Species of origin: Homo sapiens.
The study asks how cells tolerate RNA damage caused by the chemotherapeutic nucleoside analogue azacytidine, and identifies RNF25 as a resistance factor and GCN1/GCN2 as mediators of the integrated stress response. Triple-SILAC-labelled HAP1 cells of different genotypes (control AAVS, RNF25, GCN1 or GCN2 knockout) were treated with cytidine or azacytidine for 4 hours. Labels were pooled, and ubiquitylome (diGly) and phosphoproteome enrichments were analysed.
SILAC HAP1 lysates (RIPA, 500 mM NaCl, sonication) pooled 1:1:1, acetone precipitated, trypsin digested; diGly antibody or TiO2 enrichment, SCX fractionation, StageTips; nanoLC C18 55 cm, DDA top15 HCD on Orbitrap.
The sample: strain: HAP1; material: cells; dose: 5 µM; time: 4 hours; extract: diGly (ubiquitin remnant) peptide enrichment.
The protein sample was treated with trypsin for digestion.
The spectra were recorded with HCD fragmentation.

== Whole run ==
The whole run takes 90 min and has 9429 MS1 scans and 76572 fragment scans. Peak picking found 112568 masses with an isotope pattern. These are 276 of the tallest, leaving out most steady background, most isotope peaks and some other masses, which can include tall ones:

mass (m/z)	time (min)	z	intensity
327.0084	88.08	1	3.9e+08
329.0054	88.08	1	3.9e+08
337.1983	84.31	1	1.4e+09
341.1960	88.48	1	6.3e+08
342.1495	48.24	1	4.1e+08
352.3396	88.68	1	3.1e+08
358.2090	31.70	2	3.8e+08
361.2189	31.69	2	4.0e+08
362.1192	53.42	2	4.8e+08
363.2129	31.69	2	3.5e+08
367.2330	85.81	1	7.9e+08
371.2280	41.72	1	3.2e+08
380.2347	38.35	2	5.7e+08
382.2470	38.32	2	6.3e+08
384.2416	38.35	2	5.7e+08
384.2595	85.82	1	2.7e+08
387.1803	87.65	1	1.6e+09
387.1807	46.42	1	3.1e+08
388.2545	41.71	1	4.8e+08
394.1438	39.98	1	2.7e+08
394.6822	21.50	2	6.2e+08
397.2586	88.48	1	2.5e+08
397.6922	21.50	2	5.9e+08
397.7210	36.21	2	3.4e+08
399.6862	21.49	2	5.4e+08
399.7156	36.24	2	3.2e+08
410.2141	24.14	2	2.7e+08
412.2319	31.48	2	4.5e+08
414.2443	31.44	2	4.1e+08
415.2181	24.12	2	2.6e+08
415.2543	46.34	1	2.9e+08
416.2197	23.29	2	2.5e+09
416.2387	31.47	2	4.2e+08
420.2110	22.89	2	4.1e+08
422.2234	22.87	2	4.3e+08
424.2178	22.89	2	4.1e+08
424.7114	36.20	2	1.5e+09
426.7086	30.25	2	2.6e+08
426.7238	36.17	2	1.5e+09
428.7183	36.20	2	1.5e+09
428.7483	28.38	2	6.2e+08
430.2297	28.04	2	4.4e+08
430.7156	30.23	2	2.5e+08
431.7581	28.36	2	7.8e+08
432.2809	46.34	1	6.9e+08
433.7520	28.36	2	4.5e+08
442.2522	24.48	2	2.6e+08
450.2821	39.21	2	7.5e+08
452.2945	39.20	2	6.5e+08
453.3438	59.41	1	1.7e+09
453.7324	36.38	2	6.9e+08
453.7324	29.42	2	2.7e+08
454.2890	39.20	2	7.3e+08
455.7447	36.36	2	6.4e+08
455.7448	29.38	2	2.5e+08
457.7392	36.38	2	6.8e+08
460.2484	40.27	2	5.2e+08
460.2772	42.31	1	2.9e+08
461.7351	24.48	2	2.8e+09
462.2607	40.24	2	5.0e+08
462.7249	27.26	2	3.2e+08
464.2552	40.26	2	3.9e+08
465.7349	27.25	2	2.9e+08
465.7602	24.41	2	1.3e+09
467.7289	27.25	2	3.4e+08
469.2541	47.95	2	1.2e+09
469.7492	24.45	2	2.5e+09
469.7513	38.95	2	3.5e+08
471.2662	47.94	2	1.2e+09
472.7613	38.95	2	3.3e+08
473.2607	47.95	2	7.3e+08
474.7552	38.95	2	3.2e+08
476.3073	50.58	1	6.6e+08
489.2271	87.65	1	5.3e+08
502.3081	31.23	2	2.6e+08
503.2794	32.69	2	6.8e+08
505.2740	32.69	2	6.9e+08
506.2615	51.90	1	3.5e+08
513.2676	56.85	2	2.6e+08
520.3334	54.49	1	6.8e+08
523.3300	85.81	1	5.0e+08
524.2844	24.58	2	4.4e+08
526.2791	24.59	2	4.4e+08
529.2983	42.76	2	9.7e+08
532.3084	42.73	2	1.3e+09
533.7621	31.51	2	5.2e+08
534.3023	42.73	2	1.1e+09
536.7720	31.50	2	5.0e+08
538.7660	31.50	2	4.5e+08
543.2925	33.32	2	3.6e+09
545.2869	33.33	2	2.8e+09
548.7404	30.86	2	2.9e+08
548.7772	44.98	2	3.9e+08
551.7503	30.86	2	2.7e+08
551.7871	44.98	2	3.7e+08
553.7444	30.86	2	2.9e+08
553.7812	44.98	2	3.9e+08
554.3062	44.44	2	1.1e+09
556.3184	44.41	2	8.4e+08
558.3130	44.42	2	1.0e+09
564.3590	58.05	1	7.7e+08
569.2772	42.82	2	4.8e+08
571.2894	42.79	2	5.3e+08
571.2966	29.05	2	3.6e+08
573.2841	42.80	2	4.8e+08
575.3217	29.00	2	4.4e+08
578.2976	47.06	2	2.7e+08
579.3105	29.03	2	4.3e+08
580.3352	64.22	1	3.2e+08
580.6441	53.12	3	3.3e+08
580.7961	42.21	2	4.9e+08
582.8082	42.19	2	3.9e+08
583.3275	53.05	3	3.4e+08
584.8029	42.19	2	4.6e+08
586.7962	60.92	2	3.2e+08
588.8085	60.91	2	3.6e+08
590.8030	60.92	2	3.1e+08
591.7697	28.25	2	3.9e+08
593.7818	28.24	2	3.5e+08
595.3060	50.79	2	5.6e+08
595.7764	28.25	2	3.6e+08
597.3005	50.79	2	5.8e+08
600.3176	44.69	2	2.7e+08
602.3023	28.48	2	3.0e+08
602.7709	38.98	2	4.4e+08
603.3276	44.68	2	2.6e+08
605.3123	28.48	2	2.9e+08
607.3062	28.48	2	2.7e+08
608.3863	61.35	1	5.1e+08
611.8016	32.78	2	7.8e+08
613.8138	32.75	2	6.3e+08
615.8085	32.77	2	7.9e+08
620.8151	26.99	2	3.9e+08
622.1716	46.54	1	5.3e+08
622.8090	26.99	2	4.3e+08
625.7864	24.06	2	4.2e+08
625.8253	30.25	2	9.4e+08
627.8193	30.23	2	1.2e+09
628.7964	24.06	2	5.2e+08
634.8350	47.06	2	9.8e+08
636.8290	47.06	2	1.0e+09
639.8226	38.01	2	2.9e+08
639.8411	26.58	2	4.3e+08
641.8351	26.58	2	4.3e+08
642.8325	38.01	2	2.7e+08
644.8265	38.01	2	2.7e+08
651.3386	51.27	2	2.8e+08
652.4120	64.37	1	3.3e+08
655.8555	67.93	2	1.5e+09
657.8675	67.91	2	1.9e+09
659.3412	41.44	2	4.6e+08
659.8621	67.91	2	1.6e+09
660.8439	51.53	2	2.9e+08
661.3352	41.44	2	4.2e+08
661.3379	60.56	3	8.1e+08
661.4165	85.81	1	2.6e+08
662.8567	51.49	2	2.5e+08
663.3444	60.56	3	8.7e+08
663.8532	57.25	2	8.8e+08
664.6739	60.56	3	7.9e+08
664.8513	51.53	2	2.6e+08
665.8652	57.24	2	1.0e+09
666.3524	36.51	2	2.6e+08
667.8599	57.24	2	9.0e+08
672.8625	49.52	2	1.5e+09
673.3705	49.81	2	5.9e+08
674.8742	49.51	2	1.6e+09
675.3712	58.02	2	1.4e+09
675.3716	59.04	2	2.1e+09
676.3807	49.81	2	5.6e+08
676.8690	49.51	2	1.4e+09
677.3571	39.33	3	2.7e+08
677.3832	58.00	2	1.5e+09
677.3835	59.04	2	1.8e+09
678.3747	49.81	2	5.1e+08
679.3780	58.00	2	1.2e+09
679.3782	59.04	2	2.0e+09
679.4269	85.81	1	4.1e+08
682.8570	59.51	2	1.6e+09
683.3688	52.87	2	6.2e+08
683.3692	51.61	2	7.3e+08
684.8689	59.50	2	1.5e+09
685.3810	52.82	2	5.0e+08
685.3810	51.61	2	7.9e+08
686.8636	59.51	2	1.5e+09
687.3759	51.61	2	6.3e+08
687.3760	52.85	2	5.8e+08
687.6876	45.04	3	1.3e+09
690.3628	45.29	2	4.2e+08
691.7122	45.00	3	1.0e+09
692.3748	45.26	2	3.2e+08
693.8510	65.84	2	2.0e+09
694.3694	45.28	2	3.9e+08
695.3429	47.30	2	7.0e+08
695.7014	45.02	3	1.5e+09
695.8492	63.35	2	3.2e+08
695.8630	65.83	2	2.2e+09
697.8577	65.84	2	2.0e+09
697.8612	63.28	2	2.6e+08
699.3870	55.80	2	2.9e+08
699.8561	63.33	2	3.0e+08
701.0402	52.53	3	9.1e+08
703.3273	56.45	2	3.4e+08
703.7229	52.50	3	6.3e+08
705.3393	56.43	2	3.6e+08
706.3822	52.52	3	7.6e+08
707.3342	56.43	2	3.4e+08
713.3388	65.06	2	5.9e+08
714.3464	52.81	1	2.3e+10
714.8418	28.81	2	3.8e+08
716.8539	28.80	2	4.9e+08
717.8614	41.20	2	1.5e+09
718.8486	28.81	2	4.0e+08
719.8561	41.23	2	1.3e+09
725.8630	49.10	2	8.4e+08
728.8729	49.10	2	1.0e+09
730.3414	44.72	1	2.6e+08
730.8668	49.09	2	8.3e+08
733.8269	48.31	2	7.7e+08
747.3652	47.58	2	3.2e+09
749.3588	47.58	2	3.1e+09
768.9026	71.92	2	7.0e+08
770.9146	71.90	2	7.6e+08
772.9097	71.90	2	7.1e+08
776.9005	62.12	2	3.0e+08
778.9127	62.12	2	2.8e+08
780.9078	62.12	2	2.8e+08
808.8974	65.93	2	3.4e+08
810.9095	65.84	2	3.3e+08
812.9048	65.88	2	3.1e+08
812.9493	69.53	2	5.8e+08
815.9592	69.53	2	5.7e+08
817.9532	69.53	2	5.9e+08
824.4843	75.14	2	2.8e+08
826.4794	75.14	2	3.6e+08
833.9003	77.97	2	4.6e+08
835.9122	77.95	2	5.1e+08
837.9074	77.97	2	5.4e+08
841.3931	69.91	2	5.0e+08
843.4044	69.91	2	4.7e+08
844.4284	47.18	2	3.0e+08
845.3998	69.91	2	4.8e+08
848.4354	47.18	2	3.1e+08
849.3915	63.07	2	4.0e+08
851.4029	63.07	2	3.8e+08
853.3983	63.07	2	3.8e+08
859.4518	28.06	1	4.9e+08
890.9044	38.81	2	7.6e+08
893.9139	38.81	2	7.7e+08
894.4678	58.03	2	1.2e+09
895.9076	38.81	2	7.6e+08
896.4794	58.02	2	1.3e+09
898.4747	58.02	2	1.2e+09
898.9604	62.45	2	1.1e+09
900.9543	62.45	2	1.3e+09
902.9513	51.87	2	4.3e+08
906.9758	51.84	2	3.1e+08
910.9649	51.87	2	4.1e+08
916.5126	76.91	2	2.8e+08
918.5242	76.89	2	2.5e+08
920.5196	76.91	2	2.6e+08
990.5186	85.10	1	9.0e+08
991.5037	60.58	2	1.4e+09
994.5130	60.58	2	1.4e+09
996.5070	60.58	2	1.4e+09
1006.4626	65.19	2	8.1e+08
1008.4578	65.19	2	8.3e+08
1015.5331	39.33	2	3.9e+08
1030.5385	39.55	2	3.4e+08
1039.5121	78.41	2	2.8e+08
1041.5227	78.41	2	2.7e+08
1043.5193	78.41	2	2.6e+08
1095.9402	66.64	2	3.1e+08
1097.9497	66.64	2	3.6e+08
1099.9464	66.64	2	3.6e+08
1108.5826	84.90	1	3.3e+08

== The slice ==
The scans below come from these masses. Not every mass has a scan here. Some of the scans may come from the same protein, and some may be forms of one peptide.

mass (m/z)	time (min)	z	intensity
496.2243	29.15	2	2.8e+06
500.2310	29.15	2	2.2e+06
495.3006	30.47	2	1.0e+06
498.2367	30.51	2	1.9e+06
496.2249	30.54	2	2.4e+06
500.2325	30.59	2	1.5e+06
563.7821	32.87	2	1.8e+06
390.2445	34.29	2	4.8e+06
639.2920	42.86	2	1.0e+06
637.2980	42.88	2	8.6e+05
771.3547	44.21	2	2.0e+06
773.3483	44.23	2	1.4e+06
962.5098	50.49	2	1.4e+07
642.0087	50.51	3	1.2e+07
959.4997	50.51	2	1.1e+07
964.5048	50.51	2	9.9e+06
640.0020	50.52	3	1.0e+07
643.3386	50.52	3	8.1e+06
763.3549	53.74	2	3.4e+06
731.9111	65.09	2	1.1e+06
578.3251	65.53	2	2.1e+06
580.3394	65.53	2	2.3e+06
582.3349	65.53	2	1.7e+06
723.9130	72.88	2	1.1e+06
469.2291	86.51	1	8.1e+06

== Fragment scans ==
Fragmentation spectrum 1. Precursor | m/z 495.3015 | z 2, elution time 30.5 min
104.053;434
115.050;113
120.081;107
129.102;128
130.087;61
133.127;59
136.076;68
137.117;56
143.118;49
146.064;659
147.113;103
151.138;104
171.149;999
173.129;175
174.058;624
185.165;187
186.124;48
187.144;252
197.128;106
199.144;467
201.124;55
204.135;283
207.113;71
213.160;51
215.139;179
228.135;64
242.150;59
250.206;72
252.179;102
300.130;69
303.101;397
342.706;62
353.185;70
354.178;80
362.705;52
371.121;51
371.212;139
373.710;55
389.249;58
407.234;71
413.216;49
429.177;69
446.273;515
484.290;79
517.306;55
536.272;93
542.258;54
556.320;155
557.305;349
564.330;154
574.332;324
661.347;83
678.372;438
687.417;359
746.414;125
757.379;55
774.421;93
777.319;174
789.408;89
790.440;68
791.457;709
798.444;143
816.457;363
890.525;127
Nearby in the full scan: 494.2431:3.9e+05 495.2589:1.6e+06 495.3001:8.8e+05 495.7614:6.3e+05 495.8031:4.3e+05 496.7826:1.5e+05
Peak labels:
151.138 → y(1)+
250.206 → y(2)+
564.330 → y(5)+
678.372 → y(6)+
791.457 → y(7)+
890.525 → y(8)+
199.144 → b(2)+
133.127 → y(1)-H2O+
661.347 → y(6)-NH3+
171.149 → a(2)+
300.130 → internal NGQ
413.216 → internal INGQ
429.177 → internal NGQE
Proposed sequence: VVINGQEVK[Label:2H(4)]
Confidence: high, 99%
Protein: Leukotriene A-4 hydrolase (LTA4H, P09960)

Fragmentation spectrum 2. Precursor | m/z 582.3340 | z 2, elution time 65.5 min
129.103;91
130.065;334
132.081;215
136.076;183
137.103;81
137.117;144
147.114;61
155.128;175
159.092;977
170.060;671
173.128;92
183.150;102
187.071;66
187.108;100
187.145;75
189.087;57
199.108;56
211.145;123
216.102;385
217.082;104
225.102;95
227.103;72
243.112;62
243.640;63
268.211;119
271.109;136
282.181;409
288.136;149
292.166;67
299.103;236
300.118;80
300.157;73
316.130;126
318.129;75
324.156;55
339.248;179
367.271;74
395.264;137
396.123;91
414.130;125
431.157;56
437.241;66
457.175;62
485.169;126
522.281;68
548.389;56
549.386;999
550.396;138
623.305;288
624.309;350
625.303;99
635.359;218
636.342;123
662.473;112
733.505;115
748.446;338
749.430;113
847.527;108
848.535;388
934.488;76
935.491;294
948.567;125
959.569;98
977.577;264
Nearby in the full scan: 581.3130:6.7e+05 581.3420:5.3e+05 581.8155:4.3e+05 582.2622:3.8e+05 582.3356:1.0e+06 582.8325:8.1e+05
Peak labels:
155.128 → y(1)+
268.211 → y(2)+
339.248 → y(3)+
549.386 → y(5)+
662.473 → y(6)+
733.505 → y(7)+
848.535 → y(8)+
977.577 → y(9)+
316.130 → b(2)+
431.157 → b(3)+
137.117 → y(1)-H2O+
959.569 → y(9)-H2O+
288.136 → a(2)+
282.181 → internal AIP
300.157 → internal DAI
395.264 → internal AIPL
159.092 → imm(W)
Proposed sequence: WEDAIPLALK[Label:13C(6)15N(2)]
Confidence: high, 99%
Protein: Leukotriene A-4 hydrolase (LTA4H, P09960)

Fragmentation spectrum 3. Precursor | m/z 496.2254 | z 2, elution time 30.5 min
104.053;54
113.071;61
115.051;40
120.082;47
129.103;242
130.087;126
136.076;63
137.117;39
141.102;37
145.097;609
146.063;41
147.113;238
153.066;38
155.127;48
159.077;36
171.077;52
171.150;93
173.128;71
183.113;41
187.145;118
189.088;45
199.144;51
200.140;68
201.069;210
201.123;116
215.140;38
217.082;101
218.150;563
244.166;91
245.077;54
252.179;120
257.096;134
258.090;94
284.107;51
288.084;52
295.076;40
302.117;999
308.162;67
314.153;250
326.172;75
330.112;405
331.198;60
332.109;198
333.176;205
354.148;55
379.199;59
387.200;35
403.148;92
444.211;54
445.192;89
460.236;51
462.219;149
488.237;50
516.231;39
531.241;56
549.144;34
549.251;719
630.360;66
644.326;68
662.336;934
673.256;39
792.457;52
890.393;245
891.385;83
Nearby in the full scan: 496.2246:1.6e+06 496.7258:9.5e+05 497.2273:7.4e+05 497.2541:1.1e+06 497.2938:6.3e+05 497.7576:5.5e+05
Peak labels:
147.113 → y(1)+
218.150 → y(2)+
333.176 → y(3)+
462.219 → y(4)+
549.251 → y(5)+
662.336 → y(6)+
890.393 → y(7)+
330.112 → b(2)+
129.103 → y(1)-H2O+
130.087 → y(1)-NH3+
200.140 → y(2)-H2O+
201.123 → y(2)-NH3+
444.211 → y(4)-H2O+
445.192 → y(4)-NH3+
531.241 → y(5)-H2O+
644.326 → y(6)-H2O+
302.117 → a(2)+
189.088 → internal SE-CO
217.082 → internal SE
245.077 → internal ED
332.109 → internal SED
403.148 → internal SEDA
Proposed sequence: TC[+125.0477]LSEDAK
Confidence: fairly high, 90%
Protein: Eukaryotic translation initiation factor 4 gamma 3 (EIF4G3, O43432)

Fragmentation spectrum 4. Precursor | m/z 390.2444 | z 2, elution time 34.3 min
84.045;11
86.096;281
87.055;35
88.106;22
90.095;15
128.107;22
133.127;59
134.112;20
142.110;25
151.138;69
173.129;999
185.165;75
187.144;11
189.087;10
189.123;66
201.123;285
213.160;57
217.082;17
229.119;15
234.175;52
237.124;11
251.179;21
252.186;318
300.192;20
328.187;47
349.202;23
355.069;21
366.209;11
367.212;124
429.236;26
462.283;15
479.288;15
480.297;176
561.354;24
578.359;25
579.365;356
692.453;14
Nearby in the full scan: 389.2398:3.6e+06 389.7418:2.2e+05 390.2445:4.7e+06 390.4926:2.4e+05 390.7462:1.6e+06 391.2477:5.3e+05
Peak labels:
151.138 → y(1)+
252.186 → y(2)+
367.212 → y(3)+
480.297 → y(4)+
579.365 → y(5)+
692.453 → y(6)+
201.123 → b(2)+
300.192 → b(3)+
133.127 → y(1)-H2O+
134.112 → y(1)-NH3+
234.175 → y(2)-H2O+
349.202 → y(3)-H2O+
462.283 → y(4)-H2O+
561.354 → y(5)-H2O+
173.129 → a(2)+
185.165 → internal LV-CO
189.087 → internal DT-CO
213.160 → internal LV
217.082 → internal DT
229.119 → internal LD
328.187 → internal VLD
429.236 → internal VLDT
86.096 → imm(L/I)
Proposed sequence: SLVLDTK[Label:2H(4)]
Confidence: high, 99%
Protein: Leukotriene A-4 hydrolase (LTA4H, P09960)

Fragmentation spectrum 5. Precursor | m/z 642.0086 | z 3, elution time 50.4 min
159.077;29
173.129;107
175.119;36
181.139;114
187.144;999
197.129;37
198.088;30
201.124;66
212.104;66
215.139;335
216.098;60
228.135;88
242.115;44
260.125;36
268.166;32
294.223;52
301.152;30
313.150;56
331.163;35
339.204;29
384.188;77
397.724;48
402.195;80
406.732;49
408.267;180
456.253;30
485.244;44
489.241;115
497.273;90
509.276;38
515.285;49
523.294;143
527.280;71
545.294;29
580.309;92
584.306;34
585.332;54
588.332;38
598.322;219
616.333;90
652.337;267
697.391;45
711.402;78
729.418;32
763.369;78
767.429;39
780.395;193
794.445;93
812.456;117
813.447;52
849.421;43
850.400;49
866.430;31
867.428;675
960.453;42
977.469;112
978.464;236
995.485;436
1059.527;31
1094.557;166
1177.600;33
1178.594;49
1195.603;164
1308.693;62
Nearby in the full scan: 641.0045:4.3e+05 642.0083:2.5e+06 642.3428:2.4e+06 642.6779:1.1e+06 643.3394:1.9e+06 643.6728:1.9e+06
Peak labels:
181.139 → y(1)+
294.223 → y(2)+
408.267 → y(3)+
523.294 → y(4)+
652.337 → y(5)+
780.395 → y(6)+
867.428 → y(7)+
995.485 → y(8)+
1094.557 → y(9)+
1195.603 → y(10)+
1308.693 → y(11)+
215.139 → b(2)+
545.294 → b(6)+
616.333 → b(7)+
729.418 → b(8)+
763.369 → y(6)-NH3+
849.421 → y(7)-H2O+
850.400 → y(7)-NH3+
977.469 → y(8)-H2O+
978.464 → y(8)-NH3+
489.241 → y(8)-H2O++
1177.600 → y(10)-H2O+
197.129 → b(2)-H2O+
527.280 → b(6)-H2O+
598.322 → b(7)-H2O+
711.402 → b(8)-H2O+
812.456 → b(9)-H2O+
187.144 → a(2)+
588.332 → a(7)+
159.077 → internal TG
173.129 → internal TV-CO
198.088 → internal QS-H2O
201.124 → internal TV
216.098 → internal QS
228.135 → internal VQ
242.115 → internal TGT-H2O
260.125 → internal TGT
301.152 → internal GTAA
331.163 → internal TGTA
Proposed sequence: TLTGTAALTVQSQEDNLR[Label:13C(6)]
Confidence: high, 99%
Protein: Leukotriene A-4 hydrolase (LTA4H, P09960)

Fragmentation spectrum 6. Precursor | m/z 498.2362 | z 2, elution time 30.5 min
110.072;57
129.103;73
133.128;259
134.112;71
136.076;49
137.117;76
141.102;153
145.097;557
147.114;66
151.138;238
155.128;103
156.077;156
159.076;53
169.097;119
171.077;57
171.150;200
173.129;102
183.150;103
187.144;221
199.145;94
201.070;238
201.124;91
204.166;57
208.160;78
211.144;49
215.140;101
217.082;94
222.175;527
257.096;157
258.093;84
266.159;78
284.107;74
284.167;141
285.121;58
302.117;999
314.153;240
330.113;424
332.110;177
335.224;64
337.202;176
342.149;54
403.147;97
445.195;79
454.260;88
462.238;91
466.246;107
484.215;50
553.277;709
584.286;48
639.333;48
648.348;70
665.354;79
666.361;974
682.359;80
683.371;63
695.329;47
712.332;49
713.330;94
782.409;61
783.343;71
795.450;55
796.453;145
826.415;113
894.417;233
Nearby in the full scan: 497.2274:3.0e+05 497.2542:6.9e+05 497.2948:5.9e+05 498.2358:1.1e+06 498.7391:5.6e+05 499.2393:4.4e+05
Against scan 3, this peptide measures about 4.02 Da heavier. Shared peaks include scan 3's b(2)+. Shifted by that mass: scan 3's y(1)+ to 151.138, y(2)+ to 222.175, y(3)+ to 337.202, y(4)+ to 466.246, y(5)+ to 553.277.
Peak labels:
151.138 → y(1)+
222.175 → y(2)+
337.202 → y(3)+
466.246 → y(4)+
553.277 → y(5)+
666.361 → y(6)+
894.417 → y(7)+
330.113 → b(2)+
133.128 → y(1)-H2O+
134.112 → y(1)-NH3+
204.166 → y(2)-H2O+
648.348 → y(6)-H2O+
302.117 → a(2)+
173.129 → internal LS-CO
201.124 → internal LS
217.082 → internal SE
314.153 → internal C[+125.0477]L-CO
332.110 → internal SED
342.149 → internal C[+125.0477]L
403.147 → internal SEDA
445.195 → internal LSED
Proposed sequence: TC[+125.0477]LSEDAK[+4.0251]
Confidence: fairly high, 90%
Protein: Eukaryotic translation initiation factor 4 gamma 3 (EIF4G3, O43432)

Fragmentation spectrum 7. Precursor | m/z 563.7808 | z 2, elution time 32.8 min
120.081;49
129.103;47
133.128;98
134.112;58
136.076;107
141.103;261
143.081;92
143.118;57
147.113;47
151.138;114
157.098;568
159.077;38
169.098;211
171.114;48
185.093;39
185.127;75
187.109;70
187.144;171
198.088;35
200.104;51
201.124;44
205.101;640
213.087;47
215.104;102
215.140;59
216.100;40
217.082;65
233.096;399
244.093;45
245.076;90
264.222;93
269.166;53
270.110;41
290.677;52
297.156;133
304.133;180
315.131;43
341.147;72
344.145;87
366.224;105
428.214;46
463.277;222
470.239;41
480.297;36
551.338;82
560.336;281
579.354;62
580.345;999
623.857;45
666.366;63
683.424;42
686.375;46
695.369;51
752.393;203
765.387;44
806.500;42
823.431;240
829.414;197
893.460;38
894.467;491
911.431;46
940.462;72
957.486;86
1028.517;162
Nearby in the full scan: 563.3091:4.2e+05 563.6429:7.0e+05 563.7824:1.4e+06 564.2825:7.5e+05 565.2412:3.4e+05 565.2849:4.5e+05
Peak labels:
185.127 → y(1)+
580.345 → y(5)+
290.677 → y(5)++
695.369 → y(6)+
752.393 → y(7)+
823.431 → y(8)+
894.467 → y(9)+
233.096 → b(2)+
304.133 → b(3)+
205.101 → a(2)+
141.103 → internal PA-CO
143.081 → internal AA
169.098 → internal PA
185.093 → internal DP-CO
200.104 → internal AAG
213.087 → internal DP
244.093 → internal AGD
270.110 → internal GDP
315.131 → internal AAGD
341.147 → internal AGDP
Proposed sequence: TMAAGDPANLR[Label:13C(6)15N(4)]
Confidence: high, 99%
Protein: Protein DOP1B (DOP1B, Q9Y3R5)

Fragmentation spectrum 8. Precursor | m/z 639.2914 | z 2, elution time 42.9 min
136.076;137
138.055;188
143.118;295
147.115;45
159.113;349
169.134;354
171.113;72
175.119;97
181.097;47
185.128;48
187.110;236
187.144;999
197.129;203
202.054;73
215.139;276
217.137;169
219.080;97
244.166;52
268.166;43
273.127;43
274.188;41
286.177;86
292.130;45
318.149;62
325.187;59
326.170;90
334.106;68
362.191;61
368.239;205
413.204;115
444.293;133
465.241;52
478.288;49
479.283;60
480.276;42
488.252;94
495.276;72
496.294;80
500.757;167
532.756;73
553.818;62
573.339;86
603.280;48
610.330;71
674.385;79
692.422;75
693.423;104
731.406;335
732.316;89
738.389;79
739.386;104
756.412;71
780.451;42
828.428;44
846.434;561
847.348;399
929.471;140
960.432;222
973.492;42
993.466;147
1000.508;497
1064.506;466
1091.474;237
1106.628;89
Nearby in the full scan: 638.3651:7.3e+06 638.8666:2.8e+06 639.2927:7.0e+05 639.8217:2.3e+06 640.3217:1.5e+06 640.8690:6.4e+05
Peak labels:
185.128 → y(1)+
488.252 → y(4)+
603.280 → y(5)+
732.316 → y(6)+
847.348 → y(7)+
960.432 → y(8)+
1091.474 → y(9)+
187.110 → b(2)+
318.149 → b(3)+
159.113 → a(2)+
Proposed sequence: SVMIDEDMTAR[Label:13C(6)15N(4)]
Confidence: high, 99%
Protein: Scaffold protein ILK (ILK, Q13418)

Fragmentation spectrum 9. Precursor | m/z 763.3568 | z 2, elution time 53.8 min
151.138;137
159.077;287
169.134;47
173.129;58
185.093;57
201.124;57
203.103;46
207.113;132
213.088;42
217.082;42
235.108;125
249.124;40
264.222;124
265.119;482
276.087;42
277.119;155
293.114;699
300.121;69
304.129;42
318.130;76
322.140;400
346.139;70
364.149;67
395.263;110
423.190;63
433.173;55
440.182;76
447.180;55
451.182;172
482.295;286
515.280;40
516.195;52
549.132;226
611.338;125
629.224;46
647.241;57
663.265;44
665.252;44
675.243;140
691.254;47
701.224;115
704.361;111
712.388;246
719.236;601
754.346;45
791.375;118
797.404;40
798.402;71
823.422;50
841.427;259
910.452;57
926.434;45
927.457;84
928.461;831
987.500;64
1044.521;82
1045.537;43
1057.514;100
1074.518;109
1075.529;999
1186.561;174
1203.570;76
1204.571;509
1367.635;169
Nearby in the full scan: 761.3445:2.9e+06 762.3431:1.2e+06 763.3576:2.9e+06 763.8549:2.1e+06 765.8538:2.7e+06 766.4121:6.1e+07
Peak labels:
151.138 → y(1)+
264.222 → y(2)+
395.263 → y(3)+
482.295 → y(4)+
611.338 → y(5)+
712.388 → y(6)+
841.427 → y(7)+
928.461 → y(8)+
1075.529 → y(9)+
1204.571 → y(10)+
1367.635 → y(11)+
159.077 → b(2)+
322.140 → b(3)+
451.182 → b(4)+
823.422 → y(7)-H2O+
910.452 → y(8)-H2O+
1057.514 → y(9)-H2O+
1186.561 → y(10)-H2O+
304.129 → b(3)-H2O+
433.173 → b(4)-H2O+
423.190 → a(4)+
754.346 → p-H2O++
207.113 → internal AY-CO
217.082 → internal SE
235.108 → internal AY
249.124 → internal EF-CO
265.119 → internal YE-CO
277.119 → internal EF
293.114 → internal YE
300.121 → internal SET-H2O
318.130 → internal SET
346.139 → internal AYE-H2O
364.149 → internal AYE
440.182 → internal YEF
Proposed sequence: SAYEFSETESMLK[Label:2H(4)]
Confidence: high, 99%
Protein: Leukotriene A-4 hydrolase (LTA4H, P09960)

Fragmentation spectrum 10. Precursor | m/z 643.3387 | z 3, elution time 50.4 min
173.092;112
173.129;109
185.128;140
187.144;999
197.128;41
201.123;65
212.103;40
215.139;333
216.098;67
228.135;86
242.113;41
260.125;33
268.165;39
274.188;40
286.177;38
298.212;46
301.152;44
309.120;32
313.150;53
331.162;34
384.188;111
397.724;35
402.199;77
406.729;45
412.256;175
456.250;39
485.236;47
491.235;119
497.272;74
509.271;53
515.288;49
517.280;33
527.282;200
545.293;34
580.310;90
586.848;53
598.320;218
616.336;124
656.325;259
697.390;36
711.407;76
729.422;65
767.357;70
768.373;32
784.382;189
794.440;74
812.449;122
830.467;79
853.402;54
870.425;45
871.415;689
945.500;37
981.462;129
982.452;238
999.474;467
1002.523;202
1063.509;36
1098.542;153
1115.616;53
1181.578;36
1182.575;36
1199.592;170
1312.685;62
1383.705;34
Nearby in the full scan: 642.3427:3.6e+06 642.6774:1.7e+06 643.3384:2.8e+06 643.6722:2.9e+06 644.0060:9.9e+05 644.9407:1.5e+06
Relative to scan 5, the neutral mass is about 3.99 Da heavier. Recurring here: scan 5's b(2)+, b(6)+, b(7)+ and b(8)+. Shifted by that mass: that scan's y(1)+ to 185.128, y(2)+ to 298.212, y(3)+ to 412.256, y(4)+ to 527.282, y(5)+ to 656.325.
Peak labels:
185.128 → y(1)+
298.212 → y(2)+
412.256 → y(3)+
527.282 → y(4)+
656.325 → y(5)+
784.382 → y(6)+
871.415 → y(7)+
999.474 → y(8)+
1098.542 → y(9)+
1199.592 → y(10)+
1312.685 → y(11)+
1383.705 → y(12)+
215.139 → b(2)+
545.293 → b(6)+
616.336 → b(7)+
729.422 → b(8)+
830.467 → b(9)+
509.271 → y(4)-H2O+
767.357 → y(6)-NH3+
853.402 → y(7)-H2O+
981.462 → y(8)-H2O+
982.452 → y(8)-NH3+
491.235 → y(8)-H2O++
1181.578 → y(10)-H2O+
1182.575 → y(10)-NH3+
197.128 → b(2)-H2O+
456.250 → b(5)-H2O+
598.320 → b(7)-H2O+
711.407 → b(8)-H2O+
812.449 → b(9)-H2O+
187.144 → a(2)+
173.092 → internal TA
173.129 → internal TV-CO
201.123 → internal TV
216.098 → internal QS
228.135 → internal VQ
242.113 → internal TGT-H2O
260.125 → internal TGT
268.165 → internal ALT-H2O
286.177 → internal ALT
301.152 → internal GTAA
331.162 → internal TGTA
Proposed sequence: TLTGTAALTVQSQEDNLR[Label:13C(6)15N(4)]
Confidence: high, 99%
Protein: Leukotriene A-4 hydrolase (LTA4H, P09960)

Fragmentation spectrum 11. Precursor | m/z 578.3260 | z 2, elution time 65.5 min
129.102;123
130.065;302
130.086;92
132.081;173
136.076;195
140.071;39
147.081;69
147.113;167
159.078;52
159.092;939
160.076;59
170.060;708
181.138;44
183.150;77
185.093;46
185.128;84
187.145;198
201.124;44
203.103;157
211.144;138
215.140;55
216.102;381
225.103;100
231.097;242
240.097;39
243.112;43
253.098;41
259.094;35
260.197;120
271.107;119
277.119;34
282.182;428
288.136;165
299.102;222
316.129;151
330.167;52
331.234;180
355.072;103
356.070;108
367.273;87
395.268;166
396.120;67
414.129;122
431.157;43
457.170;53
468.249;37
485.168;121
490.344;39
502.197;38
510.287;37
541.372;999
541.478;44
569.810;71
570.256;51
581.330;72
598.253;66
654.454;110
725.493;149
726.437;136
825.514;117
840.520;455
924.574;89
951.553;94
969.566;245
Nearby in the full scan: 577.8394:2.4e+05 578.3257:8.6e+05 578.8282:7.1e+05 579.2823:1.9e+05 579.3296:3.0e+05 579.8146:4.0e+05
Relative to scan 2, this peptide measures about 8.02 Da lighter. Shared peaks include scan 2's b(2)+ and b(3)+. Moved by the same mass: that scan's y(1)+ to 147.113, y(2)+ to 260.197, y(3)+ to 331.234, y(5)+ to 541.372, y(6)+ to 654.454.
Peak labels:
147.113 → y(1)+
260.197 → y(2)+
331.234 → y(3)+
541.372 → y(5)+
654.454 → y(6)+
725.493 → y(7)+
840.520 → y(8)+
969.566 → y(9)+
316.129 → b(2)+
431.157 → b(3)+
502.197 → b(4)+
129.102 → y(1)-H2O+
130.086 → y(1)-NH3+
951.553 → y(9)-H2O+
288.136 → a(2)+
569.810 → p-NH3++
183.150 → internal IP-CO
185.128 → internal AI
211.144 → internal IP
282.182 → internal AIP
395.268 → internal AIPL
159.092 → imm(W)
Proposed sequence: WEDAIPLALK
Confidence: high, 99%
Protein: Leukotriene A-4 hydrolase (LTA4H, P09960)

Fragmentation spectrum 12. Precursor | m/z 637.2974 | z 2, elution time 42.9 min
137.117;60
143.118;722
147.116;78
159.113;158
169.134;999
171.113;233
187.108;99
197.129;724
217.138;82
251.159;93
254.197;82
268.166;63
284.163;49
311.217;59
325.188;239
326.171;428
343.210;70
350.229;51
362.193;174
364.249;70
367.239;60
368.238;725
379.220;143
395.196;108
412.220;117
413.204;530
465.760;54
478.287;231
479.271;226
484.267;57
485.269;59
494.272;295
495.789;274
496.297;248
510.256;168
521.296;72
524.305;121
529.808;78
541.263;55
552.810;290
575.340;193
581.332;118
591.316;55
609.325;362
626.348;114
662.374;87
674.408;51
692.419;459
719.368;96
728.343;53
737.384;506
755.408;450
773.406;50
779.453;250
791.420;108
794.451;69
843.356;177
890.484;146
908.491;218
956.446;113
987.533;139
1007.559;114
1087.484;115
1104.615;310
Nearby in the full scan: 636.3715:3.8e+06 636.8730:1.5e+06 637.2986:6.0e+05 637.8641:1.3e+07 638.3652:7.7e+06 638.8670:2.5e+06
Compared with scan 8, this peptide measures about 3.99 Da lighter. Shared peaks include scan 8's b(2)+. Shifted by that mass: scan 8's y(4)+ to 484.267, y(6)+ to 728.343, y(7)+ to 843.356, y(8)+ to 956.446, y(9)+ to 1087.484.
Peak labels:
484.267 → y(4)+
728.343 → y(6)+
843.356 → y(7)+
956.446 → y(8)+
1087.484 → y(9)+
187.108 → b(2)+
159.113 → a(2)+
Proposed sequence: SVMIDEDMTAR[Label:13C(6)]
Confidence: medium, 70%
Also possible: none of these, very low, 30%
Protein: Scaffold protein ILK (ILK, Q13418), if the peptide is right

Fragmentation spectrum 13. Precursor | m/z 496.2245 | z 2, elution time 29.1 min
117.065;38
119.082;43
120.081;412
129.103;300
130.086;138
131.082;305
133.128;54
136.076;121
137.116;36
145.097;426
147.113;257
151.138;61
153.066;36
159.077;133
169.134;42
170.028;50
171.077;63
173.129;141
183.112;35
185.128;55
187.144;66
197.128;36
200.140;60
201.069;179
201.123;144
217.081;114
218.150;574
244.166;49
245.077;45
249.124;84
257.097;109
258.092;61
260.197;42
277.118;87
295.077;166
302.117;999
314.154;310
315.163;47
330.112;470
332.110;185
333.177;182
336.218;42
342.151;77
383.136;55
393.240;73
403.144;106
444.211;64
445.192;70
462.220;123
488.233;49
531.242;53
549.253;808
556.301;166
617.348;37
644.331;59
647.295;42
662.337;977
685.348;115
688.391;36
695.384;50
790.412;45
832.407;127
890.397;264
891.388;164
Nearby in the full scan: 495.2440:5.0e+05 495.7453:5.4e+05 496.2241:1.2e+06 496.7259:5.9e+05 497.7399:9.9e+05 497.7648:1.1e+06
The same precursor as scan 3. Recurring here: that scan's b(2)+, y(1)+, y(2)+, y(3)+, y(4)+, y(5)+, y(6)+ and y(7)+.
Peak labels:
147.113 → y(1)+
218.150 → y(2)+
333.177 → y(3)+
462.220 → y(4)+
549.253 → y(5)+
662.337 → y(6)+
890.397 → y(7)+
330.112 → b(2)+
129.103 → y(1)-H2O+
130.086 → y(1)-NH3+
200.140 → y(2)-H2O+
201.123 → y(2)-NH3+
444.211 → y(4)-H2O+
445.192 → y(4)-NH3+
531.242 → y(5)-H2O+
644.331 → y(6)-H2O+
302.117 → a(2)+
217.081 → internal SE
245.077 → internal ED
314.154 → internal C[+125.0477]L-CO
332.110 → internal SED
342.151 → internal C[+125.0477]L
403.144 → internal SEDA
Proposed sequence: TC[+125.0477]LSEDAK
Confidence: fairly high, 90%
Protein: Eukaryotic translation initiation factor 4 gamma 3 (EIF4G3, O43432)

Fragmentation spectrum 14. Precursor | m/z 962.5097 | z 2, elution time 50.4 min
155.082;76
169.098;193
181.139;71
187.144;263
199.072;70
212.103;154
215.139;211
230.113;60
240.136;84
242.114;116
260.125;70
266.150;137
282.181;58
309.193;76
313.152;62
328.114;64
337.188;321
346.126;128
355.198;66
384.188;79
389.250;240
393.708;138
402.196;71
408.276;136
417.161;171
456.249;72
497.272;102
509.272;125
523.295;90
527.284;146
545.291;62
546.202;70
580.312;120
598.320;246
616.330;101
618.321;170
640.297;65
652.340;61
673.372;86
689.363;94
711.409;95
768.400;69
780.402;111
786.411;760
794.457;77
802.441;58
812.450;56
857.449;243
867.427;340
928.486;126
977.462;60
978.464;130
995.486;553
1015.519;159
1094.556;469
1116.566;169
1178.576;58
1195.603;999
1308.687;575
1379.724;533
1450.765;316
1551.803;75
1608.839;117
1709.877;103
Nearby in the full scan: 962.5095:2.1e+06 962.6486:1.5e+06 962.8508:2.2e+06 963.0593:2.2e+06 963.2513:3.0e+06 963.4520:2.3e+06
Same neutral mass as scan 5, in a different charge state and at about the same time. Recurring here: that scan's y(4)+, y(5)+, y(6)+, y(7)+, y(8)+, y(9)+, y(10)+ and y(11)+.
Peak labels:
181.139 → y(1)+
523.295 → y(4)+
652.340 → y(5)+
780.402 → y(6)+
867.427 → y(7)+
995.486 → y(8)+
1094.556 → y(9)+
1195.603 → y(10)+
1308.687 → y(11)+
1379.724 → y(12)+
1450.765 → y(13)+
1551.803 → y(14)+
1608.839 → y(15)+
1709.877 → y(16)+
215.139 → b(2)+
545.291 → b(6)+
616.330 → b(7)+
978.464 → y(8)-NH3+
1178.576 → y(10)-NH3+
355.198 → b(4)-H2O+
456.249 → b(5)-H2O+
527.284 → b(6)-H2O+
598.320 → b(7)-H2O+
711.409 → b(8)-H2O+
812.450 → b(9)-H2O+
187.144 → a(2)+
212.103 → internal GTA-H2O
230.113 → internal GTA
242.114 → internal TGT-H2O
260.125 → internal TGT
Proposed sequence: TLTGTAALTVQSQEDNLR[Label:13C(6)]
Confidence: high, 99%
Protein: Leukotriene A-4 hydrolase (LTA4H, P09960)

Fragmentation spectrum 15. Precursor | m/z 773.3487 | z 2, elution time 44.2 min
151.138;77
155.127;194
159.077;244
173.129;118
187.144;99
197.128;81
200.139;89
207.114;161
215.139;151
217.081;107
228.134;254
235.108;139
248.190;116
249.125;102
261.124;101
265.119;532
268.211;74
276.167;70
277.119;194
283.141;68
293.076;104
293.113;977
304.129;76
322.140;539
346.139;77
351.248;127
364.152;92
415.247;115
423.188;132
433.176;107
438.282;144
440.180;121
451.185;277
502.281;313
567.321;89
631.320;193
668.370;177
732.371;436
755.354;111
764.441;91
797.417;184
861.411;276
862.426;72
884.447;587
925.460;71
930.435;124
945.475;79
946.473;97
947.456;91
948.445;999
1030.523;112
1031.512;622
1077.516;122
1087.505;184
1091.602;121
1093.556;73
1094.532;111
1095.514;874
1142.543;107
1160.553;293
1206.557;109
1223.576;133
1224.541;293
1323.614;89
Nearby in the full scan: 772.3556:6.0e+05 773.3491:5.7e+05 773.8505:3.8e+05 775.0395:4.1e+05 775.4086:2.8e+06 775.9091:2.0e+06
Against scan 9, the neutral mass is about 19.98 Da heavier. The peaks in common include scan 9's b(2)+, b(3)+ and b(4)+. Moved by the same mass: scan 9's y(3)+ to 415.247, y(4)+ to 502.281, y(5)+ to 631.320, y(6)+ to 732.371, y(7)+ to 861.411.
Peak labels:
155.127 → y(1)+
268.211 → y(2)+
415.247 → y(3)+
502.281 → y(4)+
631.320 → y(5)+
732.371 → y(6)+
861.411 → y(7)+
948.445 → y(8)+
1095.514 → y(9)+
1224.541 → y(10)+
159.077 → b(2)+
322.140 → b(3)+
451.185 → b(4)+
351.248 → y(3)-CH4SO+
438.282 → y(4)-CH4SO+
567.321 → y(5)-CH4SO+
668.370 → y(6)-CH4SO+
797.417 → y(7)-CH4SO+
884.447 → y(8)-CH4SO+
930.435 → y(8)-H2O+
1031.512 → y(9)-CH4SO+
1077.516 → y(9)-H2O+
1160.553 → y(10)-CH4SO+
1206.557 → y(10)-H2O+
1323.614 → y(11)-CH4SO+
304.129 → b(3)-H2O+
433.176 → b(4)-H2O+
423.188 → a(4)+
207.114 → internal AY-CO
217.081 → internal SE
235.108 → internal AY
249.125 → internal EF-CO
265.119 → internal YE-CO
277.119 → internal EF
293.113 → internal YE
346.139 → internal AYE-H2O
364.152 → internal AYE
440.180 → internal YEF
Proposed sequence: SAYEFSETESM[Oxidation]LK[Label:13C(6)15N(2)]
Confidence: high, 99%
Protein: Leukotriene A-4 hydrolase (LTA4H, P09960)

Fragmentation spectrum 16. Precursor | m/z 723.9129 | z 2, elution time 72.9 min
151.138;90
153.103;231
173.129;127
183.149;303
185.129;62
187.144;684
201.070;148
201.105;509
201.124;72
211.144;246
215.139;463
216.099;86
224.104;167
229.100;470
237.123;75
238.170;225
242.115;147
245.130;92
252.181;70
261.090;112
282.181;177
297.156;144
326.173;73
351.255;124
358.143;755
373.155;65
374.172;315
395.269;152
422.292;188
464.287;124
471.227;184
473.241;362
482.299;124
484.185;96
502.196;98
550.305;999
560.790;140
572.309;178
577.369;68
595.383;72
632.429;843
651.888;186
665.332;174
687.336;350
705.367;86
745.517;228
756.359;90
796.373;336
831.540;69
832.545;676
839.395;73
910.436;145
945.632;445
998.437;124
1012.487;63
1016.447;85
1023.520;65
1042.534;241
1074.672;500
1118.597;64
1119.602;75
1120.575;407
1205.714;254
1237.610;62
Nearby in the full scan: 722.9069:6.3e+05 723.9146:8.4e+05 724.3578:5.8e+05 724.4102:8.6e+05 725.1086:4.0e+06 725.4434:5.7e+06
Peak labels:
151.138 → y(1)+
238.170 → y(2)+
351.255 → y(3)+
422.292 → y(4)+
632.429 → y(6)+
745.517 → y(7)+
832.545 → y(8)+
945.632 → y(9)+
1074.672 → y(10)+
1205.714 → y(11)+
651.888 → y(12)++
242.115 → b(3)+
373.155 → b(4)+
502.196 → b(5)+
224.104 → b(3)-H2O+
484.185 → b(5)-H2O+
282.181 → internal PIA
358.143 → internal PME
395.269 → internal LPIA
471.227 → internal PMEI
482.299 → internal PIALS
Proposed sequence: GSPMEISLPIALSK[Label:2H(4)]
Confidence: high, 99%
Protein: Leukotriene A-4 hydrolase (LTA4H, P09960)

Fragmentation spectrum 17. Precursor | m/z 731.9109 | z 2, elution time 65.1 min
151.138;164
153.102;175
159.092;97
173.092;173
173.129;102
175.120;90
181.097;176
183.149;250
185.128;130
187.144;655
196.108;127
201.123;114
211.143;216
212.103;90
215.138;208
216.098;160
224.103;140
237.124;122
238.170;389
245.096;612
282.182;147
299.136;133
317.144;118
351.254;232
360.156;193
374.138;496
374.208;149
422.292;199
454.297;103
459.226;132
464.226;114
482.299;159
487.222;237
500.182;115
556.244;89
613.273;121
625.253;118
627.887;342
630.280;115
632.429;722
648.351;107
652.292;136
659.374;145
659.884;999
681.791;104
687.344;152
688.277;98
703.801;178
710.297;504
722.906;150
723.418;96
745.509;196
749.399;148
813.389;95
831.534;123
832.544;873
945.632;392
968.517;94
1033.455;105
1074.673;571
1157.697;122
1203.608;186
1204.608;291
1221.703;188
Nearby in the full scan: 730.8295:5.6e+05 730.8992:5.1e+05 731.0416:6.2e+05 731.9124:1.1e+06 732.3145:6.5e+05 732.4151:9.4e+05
Relative to scan 16, the neutral mass is about 16.00 Da heavier. The peaks in common include that scan's y(2)+, y(3)+, y(4)+, y(6)+, y(7)+, y(8)+, y(9)+ and y(10)+. Moved by the same mass, divided by the ion's charge: scan 16's y(11)+ to 1221.703, y(12)++ to 659.884.
Peak labels:
151.138 → y(1)+
238.170 → y(2)+
351.254 → y(3)+
422.292 → y(4)+
632.429 → y(6)+
745.509 → y(7)+
832.544 → y(8)+
945.632 → y(9)+
1074.673 → y(10)+
1221.703 → y(11)+
659.884 → y(12)++
627.887 → y(12)-CH4SO++
224.103 → b(3)-H2O+
500.182 → b(5)-H2O+
813.389 → b(8)-H2O+
722.906 → p-H2O++
282.182 → internal PIA
374.138 → internal PM[Oxidation]E
482.299 → internal PIALS
487.222 → internal PM[Oxidation]EI
687.344 → internal PM[Oxidation]EISL
Proposed sequence: GSPM[Oxidation]EISLPIALSK[Label:2H(4)]
Confidence: high, 99%
Protein: Leukotriene A-4 hydrolase (LTA4H, P09960)

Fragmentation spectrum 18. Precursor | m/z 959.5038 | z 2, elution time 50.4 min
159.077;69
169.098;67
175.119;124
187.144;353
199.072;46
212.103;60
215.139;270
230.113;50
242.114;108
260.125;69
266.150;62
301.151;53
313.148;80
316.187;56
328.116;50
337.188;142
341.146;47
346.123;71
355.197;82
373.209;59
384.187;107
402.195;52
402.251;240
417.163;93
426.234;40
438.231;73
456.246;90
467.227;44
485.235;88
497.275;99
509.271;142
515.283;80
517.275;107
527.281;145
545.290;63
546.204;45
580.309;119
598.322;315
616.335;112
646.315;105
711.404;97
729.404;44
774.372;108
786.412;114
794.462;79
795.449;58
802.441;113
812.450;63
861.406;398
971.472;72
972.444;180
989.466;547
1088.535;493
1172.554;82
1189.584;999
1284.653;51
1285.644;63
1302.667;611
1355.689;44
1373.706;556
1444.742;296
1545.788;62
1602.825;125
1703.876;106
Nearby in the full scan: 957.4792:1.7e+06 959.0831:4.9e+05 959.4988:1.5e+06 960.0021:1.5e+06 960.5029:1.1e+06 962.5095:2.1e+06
Compared with scan 5, this peptide measures about 6.01 Da lighter. The peaks in common include scan 5's b(2)+, b(6)+ and b(7)+. Shifted by that mass: scan 5's y(3)+ to 402.251, y(4)+ to 517.275, y(5)+ to 646.315, y(6)+ to 774.372, y(7)+ to 861.406.
Peak labels:
175.119 → y(1)+
402.251 → y(3)+
517.275 → y(4)+
646.315 → y(5)+
774.372 → y(6)+
861.406 → y(7)+
989.466 → y(8)+
1088.535 → y(9)+
1189.584 → y(10)+
1302.667 → y(11)+
1373.706 → y(12)+
1444.742 → y(13)+
1545.788 → y(14)+
1602.825 → y(15)+
1703.876 → y(16)+
215.139 → b(2)+
316.187 → b(3)+
373.209 → b(4)+
545.290 → b(6)+
616.335 → b(7)+
972.444 → y(8)-NH3+
1172.554 → y(10)-NH3+
1284.653 → y(11)-H2O+
1285.644 → y(11)-NH3+
1355.689 → y(12)-H2O+
355.197 → b(4)-H2O+
456.246 → b(5)-H2O+
527.281 → b(6)-H2O+
598.322 → b(7)-H2O+
711.404 → b(8)-H2O+
812.450 → b(9)-H2O+
187.144 → a(2)+
159.077 → internal TG
212.103 → internal GTA-H2O
230.113 → internal GTA
242.114 → internal TGT-H2O
260.125 → internal TGT
301.151 → internal GTAA
Proposed sequence: TLTGTAALTVQSQEDNLR
Confidence: high, 99%
Protein: Leukotriene A-4 hydrolase (LTA4H, P09960)

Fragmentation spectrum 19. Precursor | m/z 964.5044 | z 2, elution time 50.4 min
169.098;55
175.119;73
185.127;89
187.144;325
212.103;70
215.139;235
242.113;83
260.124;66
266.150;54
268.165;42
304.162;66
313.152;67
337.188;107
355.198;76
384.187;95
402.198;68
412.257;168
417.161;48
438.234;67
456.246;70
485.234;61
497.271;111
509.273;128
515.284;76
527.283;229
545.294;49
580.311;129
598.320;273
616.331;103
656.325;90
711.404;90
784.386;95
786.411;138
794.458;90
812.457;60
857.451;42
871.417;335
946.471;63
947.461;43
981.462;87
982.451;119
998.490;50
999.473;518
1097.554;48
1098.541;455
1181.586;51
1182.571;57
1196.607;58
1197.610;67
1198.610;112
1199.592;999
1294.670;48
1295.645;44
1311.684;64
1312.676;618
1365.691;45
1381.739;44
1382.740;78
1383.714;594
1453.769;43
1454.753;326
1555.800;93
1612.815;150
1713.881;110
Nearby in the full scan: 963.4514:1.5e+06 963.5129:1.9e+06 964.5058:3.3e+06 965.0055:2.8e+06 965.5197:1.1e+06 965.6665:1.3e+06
Same neutral mass as scan 10, at another charge and at about the same time. The peaks in common include scan 10's y(5)+, y(6)+, y(7)+, y(8)+, y(9)+, y(10)+, y(11)+ and y(12)+.
Peak labels:
185.127 → y(1)+
412.257 → y(3)+
527.283 → y(4)+
656.325 → y(5)+
784.386 → y(6)+
871.417 → y(7)+
999.473 → y(8)+
1098.541 → y(9)+
1199.592 → y(10)+
1312.676 → y(11)+
1383.714 → y(12)+
1454.753 → y(13)+
1555.800 → y(14)+
1612.815 → y(15)+
1713.881 → y(16)+
215.139 → b(2)+
545.294 → b(6)+
616.331 → b(7)+
509.273 → y(4)-H2O+
981.462 → y(8)-H2O+
982.451 → y(8)-NH3+
1181.586 → y(10)-H2O+
1182.571 → y(10)-NH3+
1294.670 → y(11)-H2O+
1295.645 → y(11)-NH3+
1365.691 → y(12)-H2O+
355.198 → b(4)-H2O+
456.246 → b(5)-H2O+
598.320 → b(7)-H2O+
711.404 → b(8)-H2O+
812.457 → b(9)-H2O+
187.144 → a(2)+
242.113 → internal TGT-H2O
260.124 → internal TGT
Proposed sequence: TLTGTAALTVQSQEDNLR[Label:13C(6)15N(4)]
Confidence: high, 99%
Protein: Leukotriene A-4 hydrolase (LTA4H, P09960)

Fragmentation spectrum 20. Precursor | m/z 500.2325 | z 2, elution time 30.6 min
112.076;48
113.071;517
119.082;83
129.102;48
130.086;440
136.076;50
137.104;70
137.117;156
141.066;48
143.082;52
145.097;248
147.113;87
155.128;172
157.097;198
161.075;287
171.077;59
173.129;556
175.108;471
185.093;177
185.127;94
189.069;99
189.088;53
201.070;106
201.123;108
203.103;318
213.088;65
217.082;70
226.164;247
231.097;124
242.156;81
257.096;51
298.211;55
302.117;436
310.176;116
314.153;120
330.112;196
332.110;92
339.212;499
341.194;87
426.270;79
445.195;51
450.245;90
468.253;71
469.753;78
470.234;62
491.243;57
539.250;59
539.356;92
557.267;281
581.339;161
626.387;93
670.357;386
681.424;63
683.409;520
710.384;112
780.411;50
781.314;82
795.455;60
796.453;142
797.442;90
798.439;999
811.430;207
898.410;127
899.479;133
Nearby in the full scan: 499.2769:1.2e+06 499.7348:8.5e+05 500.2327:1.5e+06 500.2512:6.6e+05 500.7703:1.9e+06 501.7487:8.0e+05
Compared with scan 3, the neutral mass is about 8.01 Da heavier. The peaks in common include scan 3's b(2)+. Moved by the same mass: scan 3's y(1)+ to 155.128, y(2)+ to 226.164, y(3)+ to 341.194, y(4)+ to 470.234, y(5)+ to 557.267.
Peak labels:
155.128 → y(1)+
226.164 → y(2)+
341.194 → y(3)+
470.234 → y(4)+
557.267 → y(5)+
670.357 → y(6)+
898.410 → y(7)+
330.112 → b(2)+
137.117 → y(1)-H2O+
539.250 → y(5)-H2O+
302.117 → a(2)+
Proposed sequence: TC[+125.0477]LSEDAK[+8.0142]
Confidence: fairly high, 90%
Protein: Eukaryotic translation initiation factor 4 gamma 3 (EIF4G3, O43432)

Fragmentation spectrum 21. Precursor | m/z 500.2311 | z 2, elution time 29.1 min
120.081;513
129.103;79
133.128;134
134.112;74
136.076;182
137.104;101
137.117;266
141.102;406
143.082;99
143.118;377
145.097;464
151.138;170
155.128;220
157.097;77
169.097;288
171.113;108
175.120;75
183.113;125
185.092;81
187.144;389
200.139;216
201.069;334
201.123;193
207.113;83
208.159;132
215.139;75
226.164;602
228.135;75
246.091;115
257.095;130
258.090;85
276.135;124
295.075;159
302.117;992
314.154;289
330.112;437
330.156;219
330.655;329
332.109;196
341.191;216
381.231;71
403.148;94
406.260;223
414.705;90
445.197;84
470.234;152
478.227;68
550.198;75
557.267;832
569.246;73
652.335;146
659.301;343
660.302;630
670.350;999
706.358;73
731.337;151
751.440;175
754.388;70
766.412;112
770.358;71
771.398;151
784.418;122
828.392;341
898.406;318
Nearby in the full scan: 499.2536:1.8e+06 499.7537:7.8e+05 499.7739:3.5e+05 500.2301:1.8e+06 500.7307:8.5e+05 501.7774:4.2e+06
The same precursor as scan 20. Shared peaks include that scan's b(2)+, y(1)+, y(2)+, y(3)+, y(4)+, y(5)+, y(6)+ and y(7)+.
Peak labels:
155.128 → y(1)+
226.164 → y(2)+
341.191 → y(3)+
470.234 → y(4)+
557.267 → y(5)+
670.350 → y(6)+
898.406 → y(7)+
330.112 → b(2)+
137.117 → y(1)-H2O+
652.335 → y(6)-H2O+
302.117 → a(2)+
332.109 → internal SED
403.148 → internal SEDA
Proposed sequence: TC[+125.0477]LSEDAK[+8.0142]
Confidence: fairly high, 90%
Protein: Eukaryotic translation initiation factor 4 gamma 3 (EIF4G3, O43432)

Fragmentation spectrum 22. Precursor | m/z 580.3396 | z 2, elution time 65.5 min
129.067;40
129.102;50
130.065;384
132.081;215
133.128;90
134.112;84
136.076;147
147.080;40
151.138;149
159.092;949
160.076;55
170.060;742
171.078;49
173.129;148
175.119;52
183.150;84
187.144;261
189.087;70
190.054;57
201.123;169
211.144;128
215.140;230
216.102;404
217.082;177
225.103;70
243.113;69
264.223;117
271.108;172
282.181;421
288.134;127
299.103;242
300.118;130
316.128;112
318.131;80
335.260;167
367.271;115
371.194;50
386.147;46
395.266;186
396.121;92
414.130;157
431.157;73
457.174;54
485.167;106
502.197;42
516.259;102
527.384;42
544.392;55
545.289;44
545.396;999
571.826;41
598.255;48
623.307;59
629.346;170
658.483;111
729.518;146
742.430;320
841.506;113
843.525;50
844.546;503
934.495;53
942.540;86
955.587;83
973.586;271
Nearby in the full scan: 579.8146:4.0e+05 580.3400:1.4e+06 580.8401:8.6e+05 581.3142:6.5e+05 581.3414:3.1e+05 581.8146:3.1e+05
Against scan 11, this peptide measures about 4.03 Da heavier. The peaks in common include that scan's b(2)+, b(3)+ and b(4)+. Moved by the same mass: scan 11's y(1)+ to 151.138, y(2)+ to 264.223, y(3)+ to 335.260, y(5)+ to 545.396, y(6)+ to 658.483.
Peak labels:
151.138 → y(1)+
264.223 → y(2)+
335.260 → y(3)+
545.396 → y(5)+
658.483 → y(6)+
729.518 → y(7)+
844.546 → y(8)+
973.586 → y(9)+
316.128 → b(2)+
431.157 → b(3)+
502.197 → b(4)+
133.128 → y(1)-H2O+
134.112 → y(1)-NH3+
955.587 → y(9)-H2O+
288.134 → a(2)+
571.826 → p-NH3++
282.181 → internal AIP
395.266 → internal AIPL
159.092 → imm(W)
Proposed sequence: WEDAIPLALK[Label:2H(4)]
Confidence: high, 99%
Protein: Leukotriene A-4 hydrolase (LTA4H, P09960)

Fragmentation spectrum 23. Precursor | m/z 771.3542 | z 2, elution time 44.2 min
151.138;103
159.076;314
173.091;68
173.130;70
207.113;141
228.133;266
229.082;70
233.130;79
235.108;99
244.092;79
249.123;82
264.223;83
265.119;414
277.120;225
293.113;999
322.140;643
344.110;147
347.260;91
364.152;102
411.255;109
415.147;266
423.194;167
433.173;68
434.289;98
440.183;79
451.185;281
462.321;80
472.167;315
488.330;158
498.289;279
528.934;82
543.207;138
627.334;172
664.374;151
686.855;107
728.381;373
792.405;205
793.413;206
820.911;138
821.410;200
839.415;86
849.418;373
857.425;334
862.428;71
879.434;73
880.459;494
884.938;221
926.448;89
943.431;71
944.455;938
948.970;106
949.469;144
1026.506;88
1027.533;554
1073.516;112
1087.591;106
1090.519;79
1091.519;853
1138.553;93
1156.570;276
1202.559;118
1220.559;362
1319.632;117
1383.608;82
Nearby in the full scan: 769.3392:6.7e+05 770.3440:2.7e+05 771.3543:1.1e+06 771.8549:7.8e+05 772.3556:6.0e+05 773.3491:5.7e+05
Relative to scan 9, the neutral mass is about 15.99 Da heavier. Recurring here: that scan's b(2)+, b(3)+, b(4)+, y(1)+ and y(2)+. Shifted by that mass: that scan's y(3)+ to 411.255, y(4)+ to 498.289, y(5)+ to 627.334, y(6)+ to 728.381, y(7)+ to 857.425.
Peak labels:
151.138 → y(1)+
264.223 → y(2)+
411.255 → y(3)+
498.289 → y(4)+
627.334 → y(5)+
728.381 → y(6)+
857.425 → y(7)+
944.455 → y(8)+
1091.519 → y(9)+
1220.559 → y(10)+
159.076 → b(2)+
322.140 → b(3)+
451.185 → b(4)+
347.260 → y(3)-CH4SO+
434.289 → y(4)-CH4SO+
839.415 → y(7)-H2O+
880.459 → y(8)-CH4SO+
926.448 → y(8)-H2O+
1073.516 → y(9)-H2O+
1156.570 → y(10)-CH4SO+
1202.559 → y(10)-H2O+
1319.632 → y(11)-CH4SO+
433.173 → b(4)-H2O+
364.152 → internal AYE
440.183 → internal YEF
Proposed sequence: SAYEFSETESM[Oxidation]LK[Label:2H(4)]
Confidence: high, 99%
Protein: Leukotriene A-4 hydrolase (LTA4H, P09960)

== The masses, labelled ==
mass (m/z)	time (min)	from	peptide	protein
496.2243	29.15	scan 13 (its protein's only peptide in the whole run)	TC[+125.0477]LSEDAK	EIF4G3 (rests on one peptide)
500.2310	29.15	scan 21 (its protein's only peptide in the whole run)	TC[+125.0477]LSEDAK[+8.0142]	EIF4G3 (rests on one peptide)
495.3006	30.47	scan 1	VVINGQEVK[Label:2H(4)]	LTA4H
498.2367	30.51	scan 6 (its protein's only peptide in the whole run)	TC[+125.0477]LSEDAK[+4.0251]	EIF4G3 (rests on one peptide)
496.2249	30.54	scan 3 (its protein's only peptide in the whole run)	TC[+125.0477]LSEDAK	EIF4G3 (rests on one peptide)
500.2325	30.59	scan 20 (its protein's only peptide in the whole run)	TC[+125.0477]LSEDAK[+8.0142]	EIF4G3 (rests on one peptide)
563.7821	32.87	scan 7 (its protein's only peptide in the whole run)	TMAAGDPANLR[Label:13C(6)15N(4)]	DOP1B (rests on one peptide)
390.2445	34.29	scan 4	SLVLDTK[Label:2H(4)]	LTA4H
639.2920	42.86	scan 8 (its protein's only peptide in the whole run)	SVMIDEDMTAR[Label:13C(6)15N(4)]	ILK (rests on one peptide)
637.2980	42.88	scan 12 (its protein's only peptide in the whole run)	SVMIDEDMTAR[Label:13C(6)] (uncertain)	ILK, if the peptide is right (rests on one peptide)
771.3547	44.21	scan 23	SAYEFSETESM[Oxidation]LK[Label:2H(4)]	LTA4H
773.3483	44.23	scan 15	SAYEFSETESM[Oxidation]LK[Label:13C(6)15N(2)]	LTA4H
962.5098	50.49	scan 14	TLTGTAALTVQSQEDNLR[Label:13C(6)]	LTA4H
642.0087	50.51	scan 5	TLTGTAALTVQSQEDNLR[Label:13C(6)]	LTA4H
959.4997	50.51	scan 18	TLTGTAALTVQSQEDNLR	LTA4H
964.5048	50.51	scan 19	TLTGTAALTVQSQEDNLR[Label:13C(6)15N(4)]	LTA4H
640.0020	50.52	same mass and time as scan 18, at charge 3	TLTGTAALTVQSQEDNLR	LTA4H
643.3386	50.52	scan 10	TLTGTAALTVQSQEDNLR[Label:13C(6)15N(4)]	LTA4H
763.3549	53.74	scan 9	SAYEFSETESMLK[Label:2H(4)]	LTA4H
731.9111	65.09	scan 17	GSPM[Oxidation]EISLPIALSK[Label:2H(4)]	LTA4H
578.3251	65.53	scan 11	WEDAIPLALK	LTA4H
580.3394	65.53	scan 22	WEDAIPLALK[Label:2H(4)]	LTA4H
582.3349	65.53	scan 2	WEDAIPLALK[Label:13C(6)15N(2)]	LTA4H
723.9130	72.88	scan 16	GSPMEISLPIALSK[Label:2H(4)]	LTA4H
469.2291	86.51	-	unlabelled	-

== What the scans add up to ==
- Scans 1, 2, 4, 5, 9, 10, 11, 14, 15, 16, 17, 18, 19, 22 and 23: 6 peptides of Leukotriene A-4 hydrolase (LTA4H, P09960). These scans cover residues 34-58, 65-73, 84-97, 231-243 and 548-557 of its 611 residues.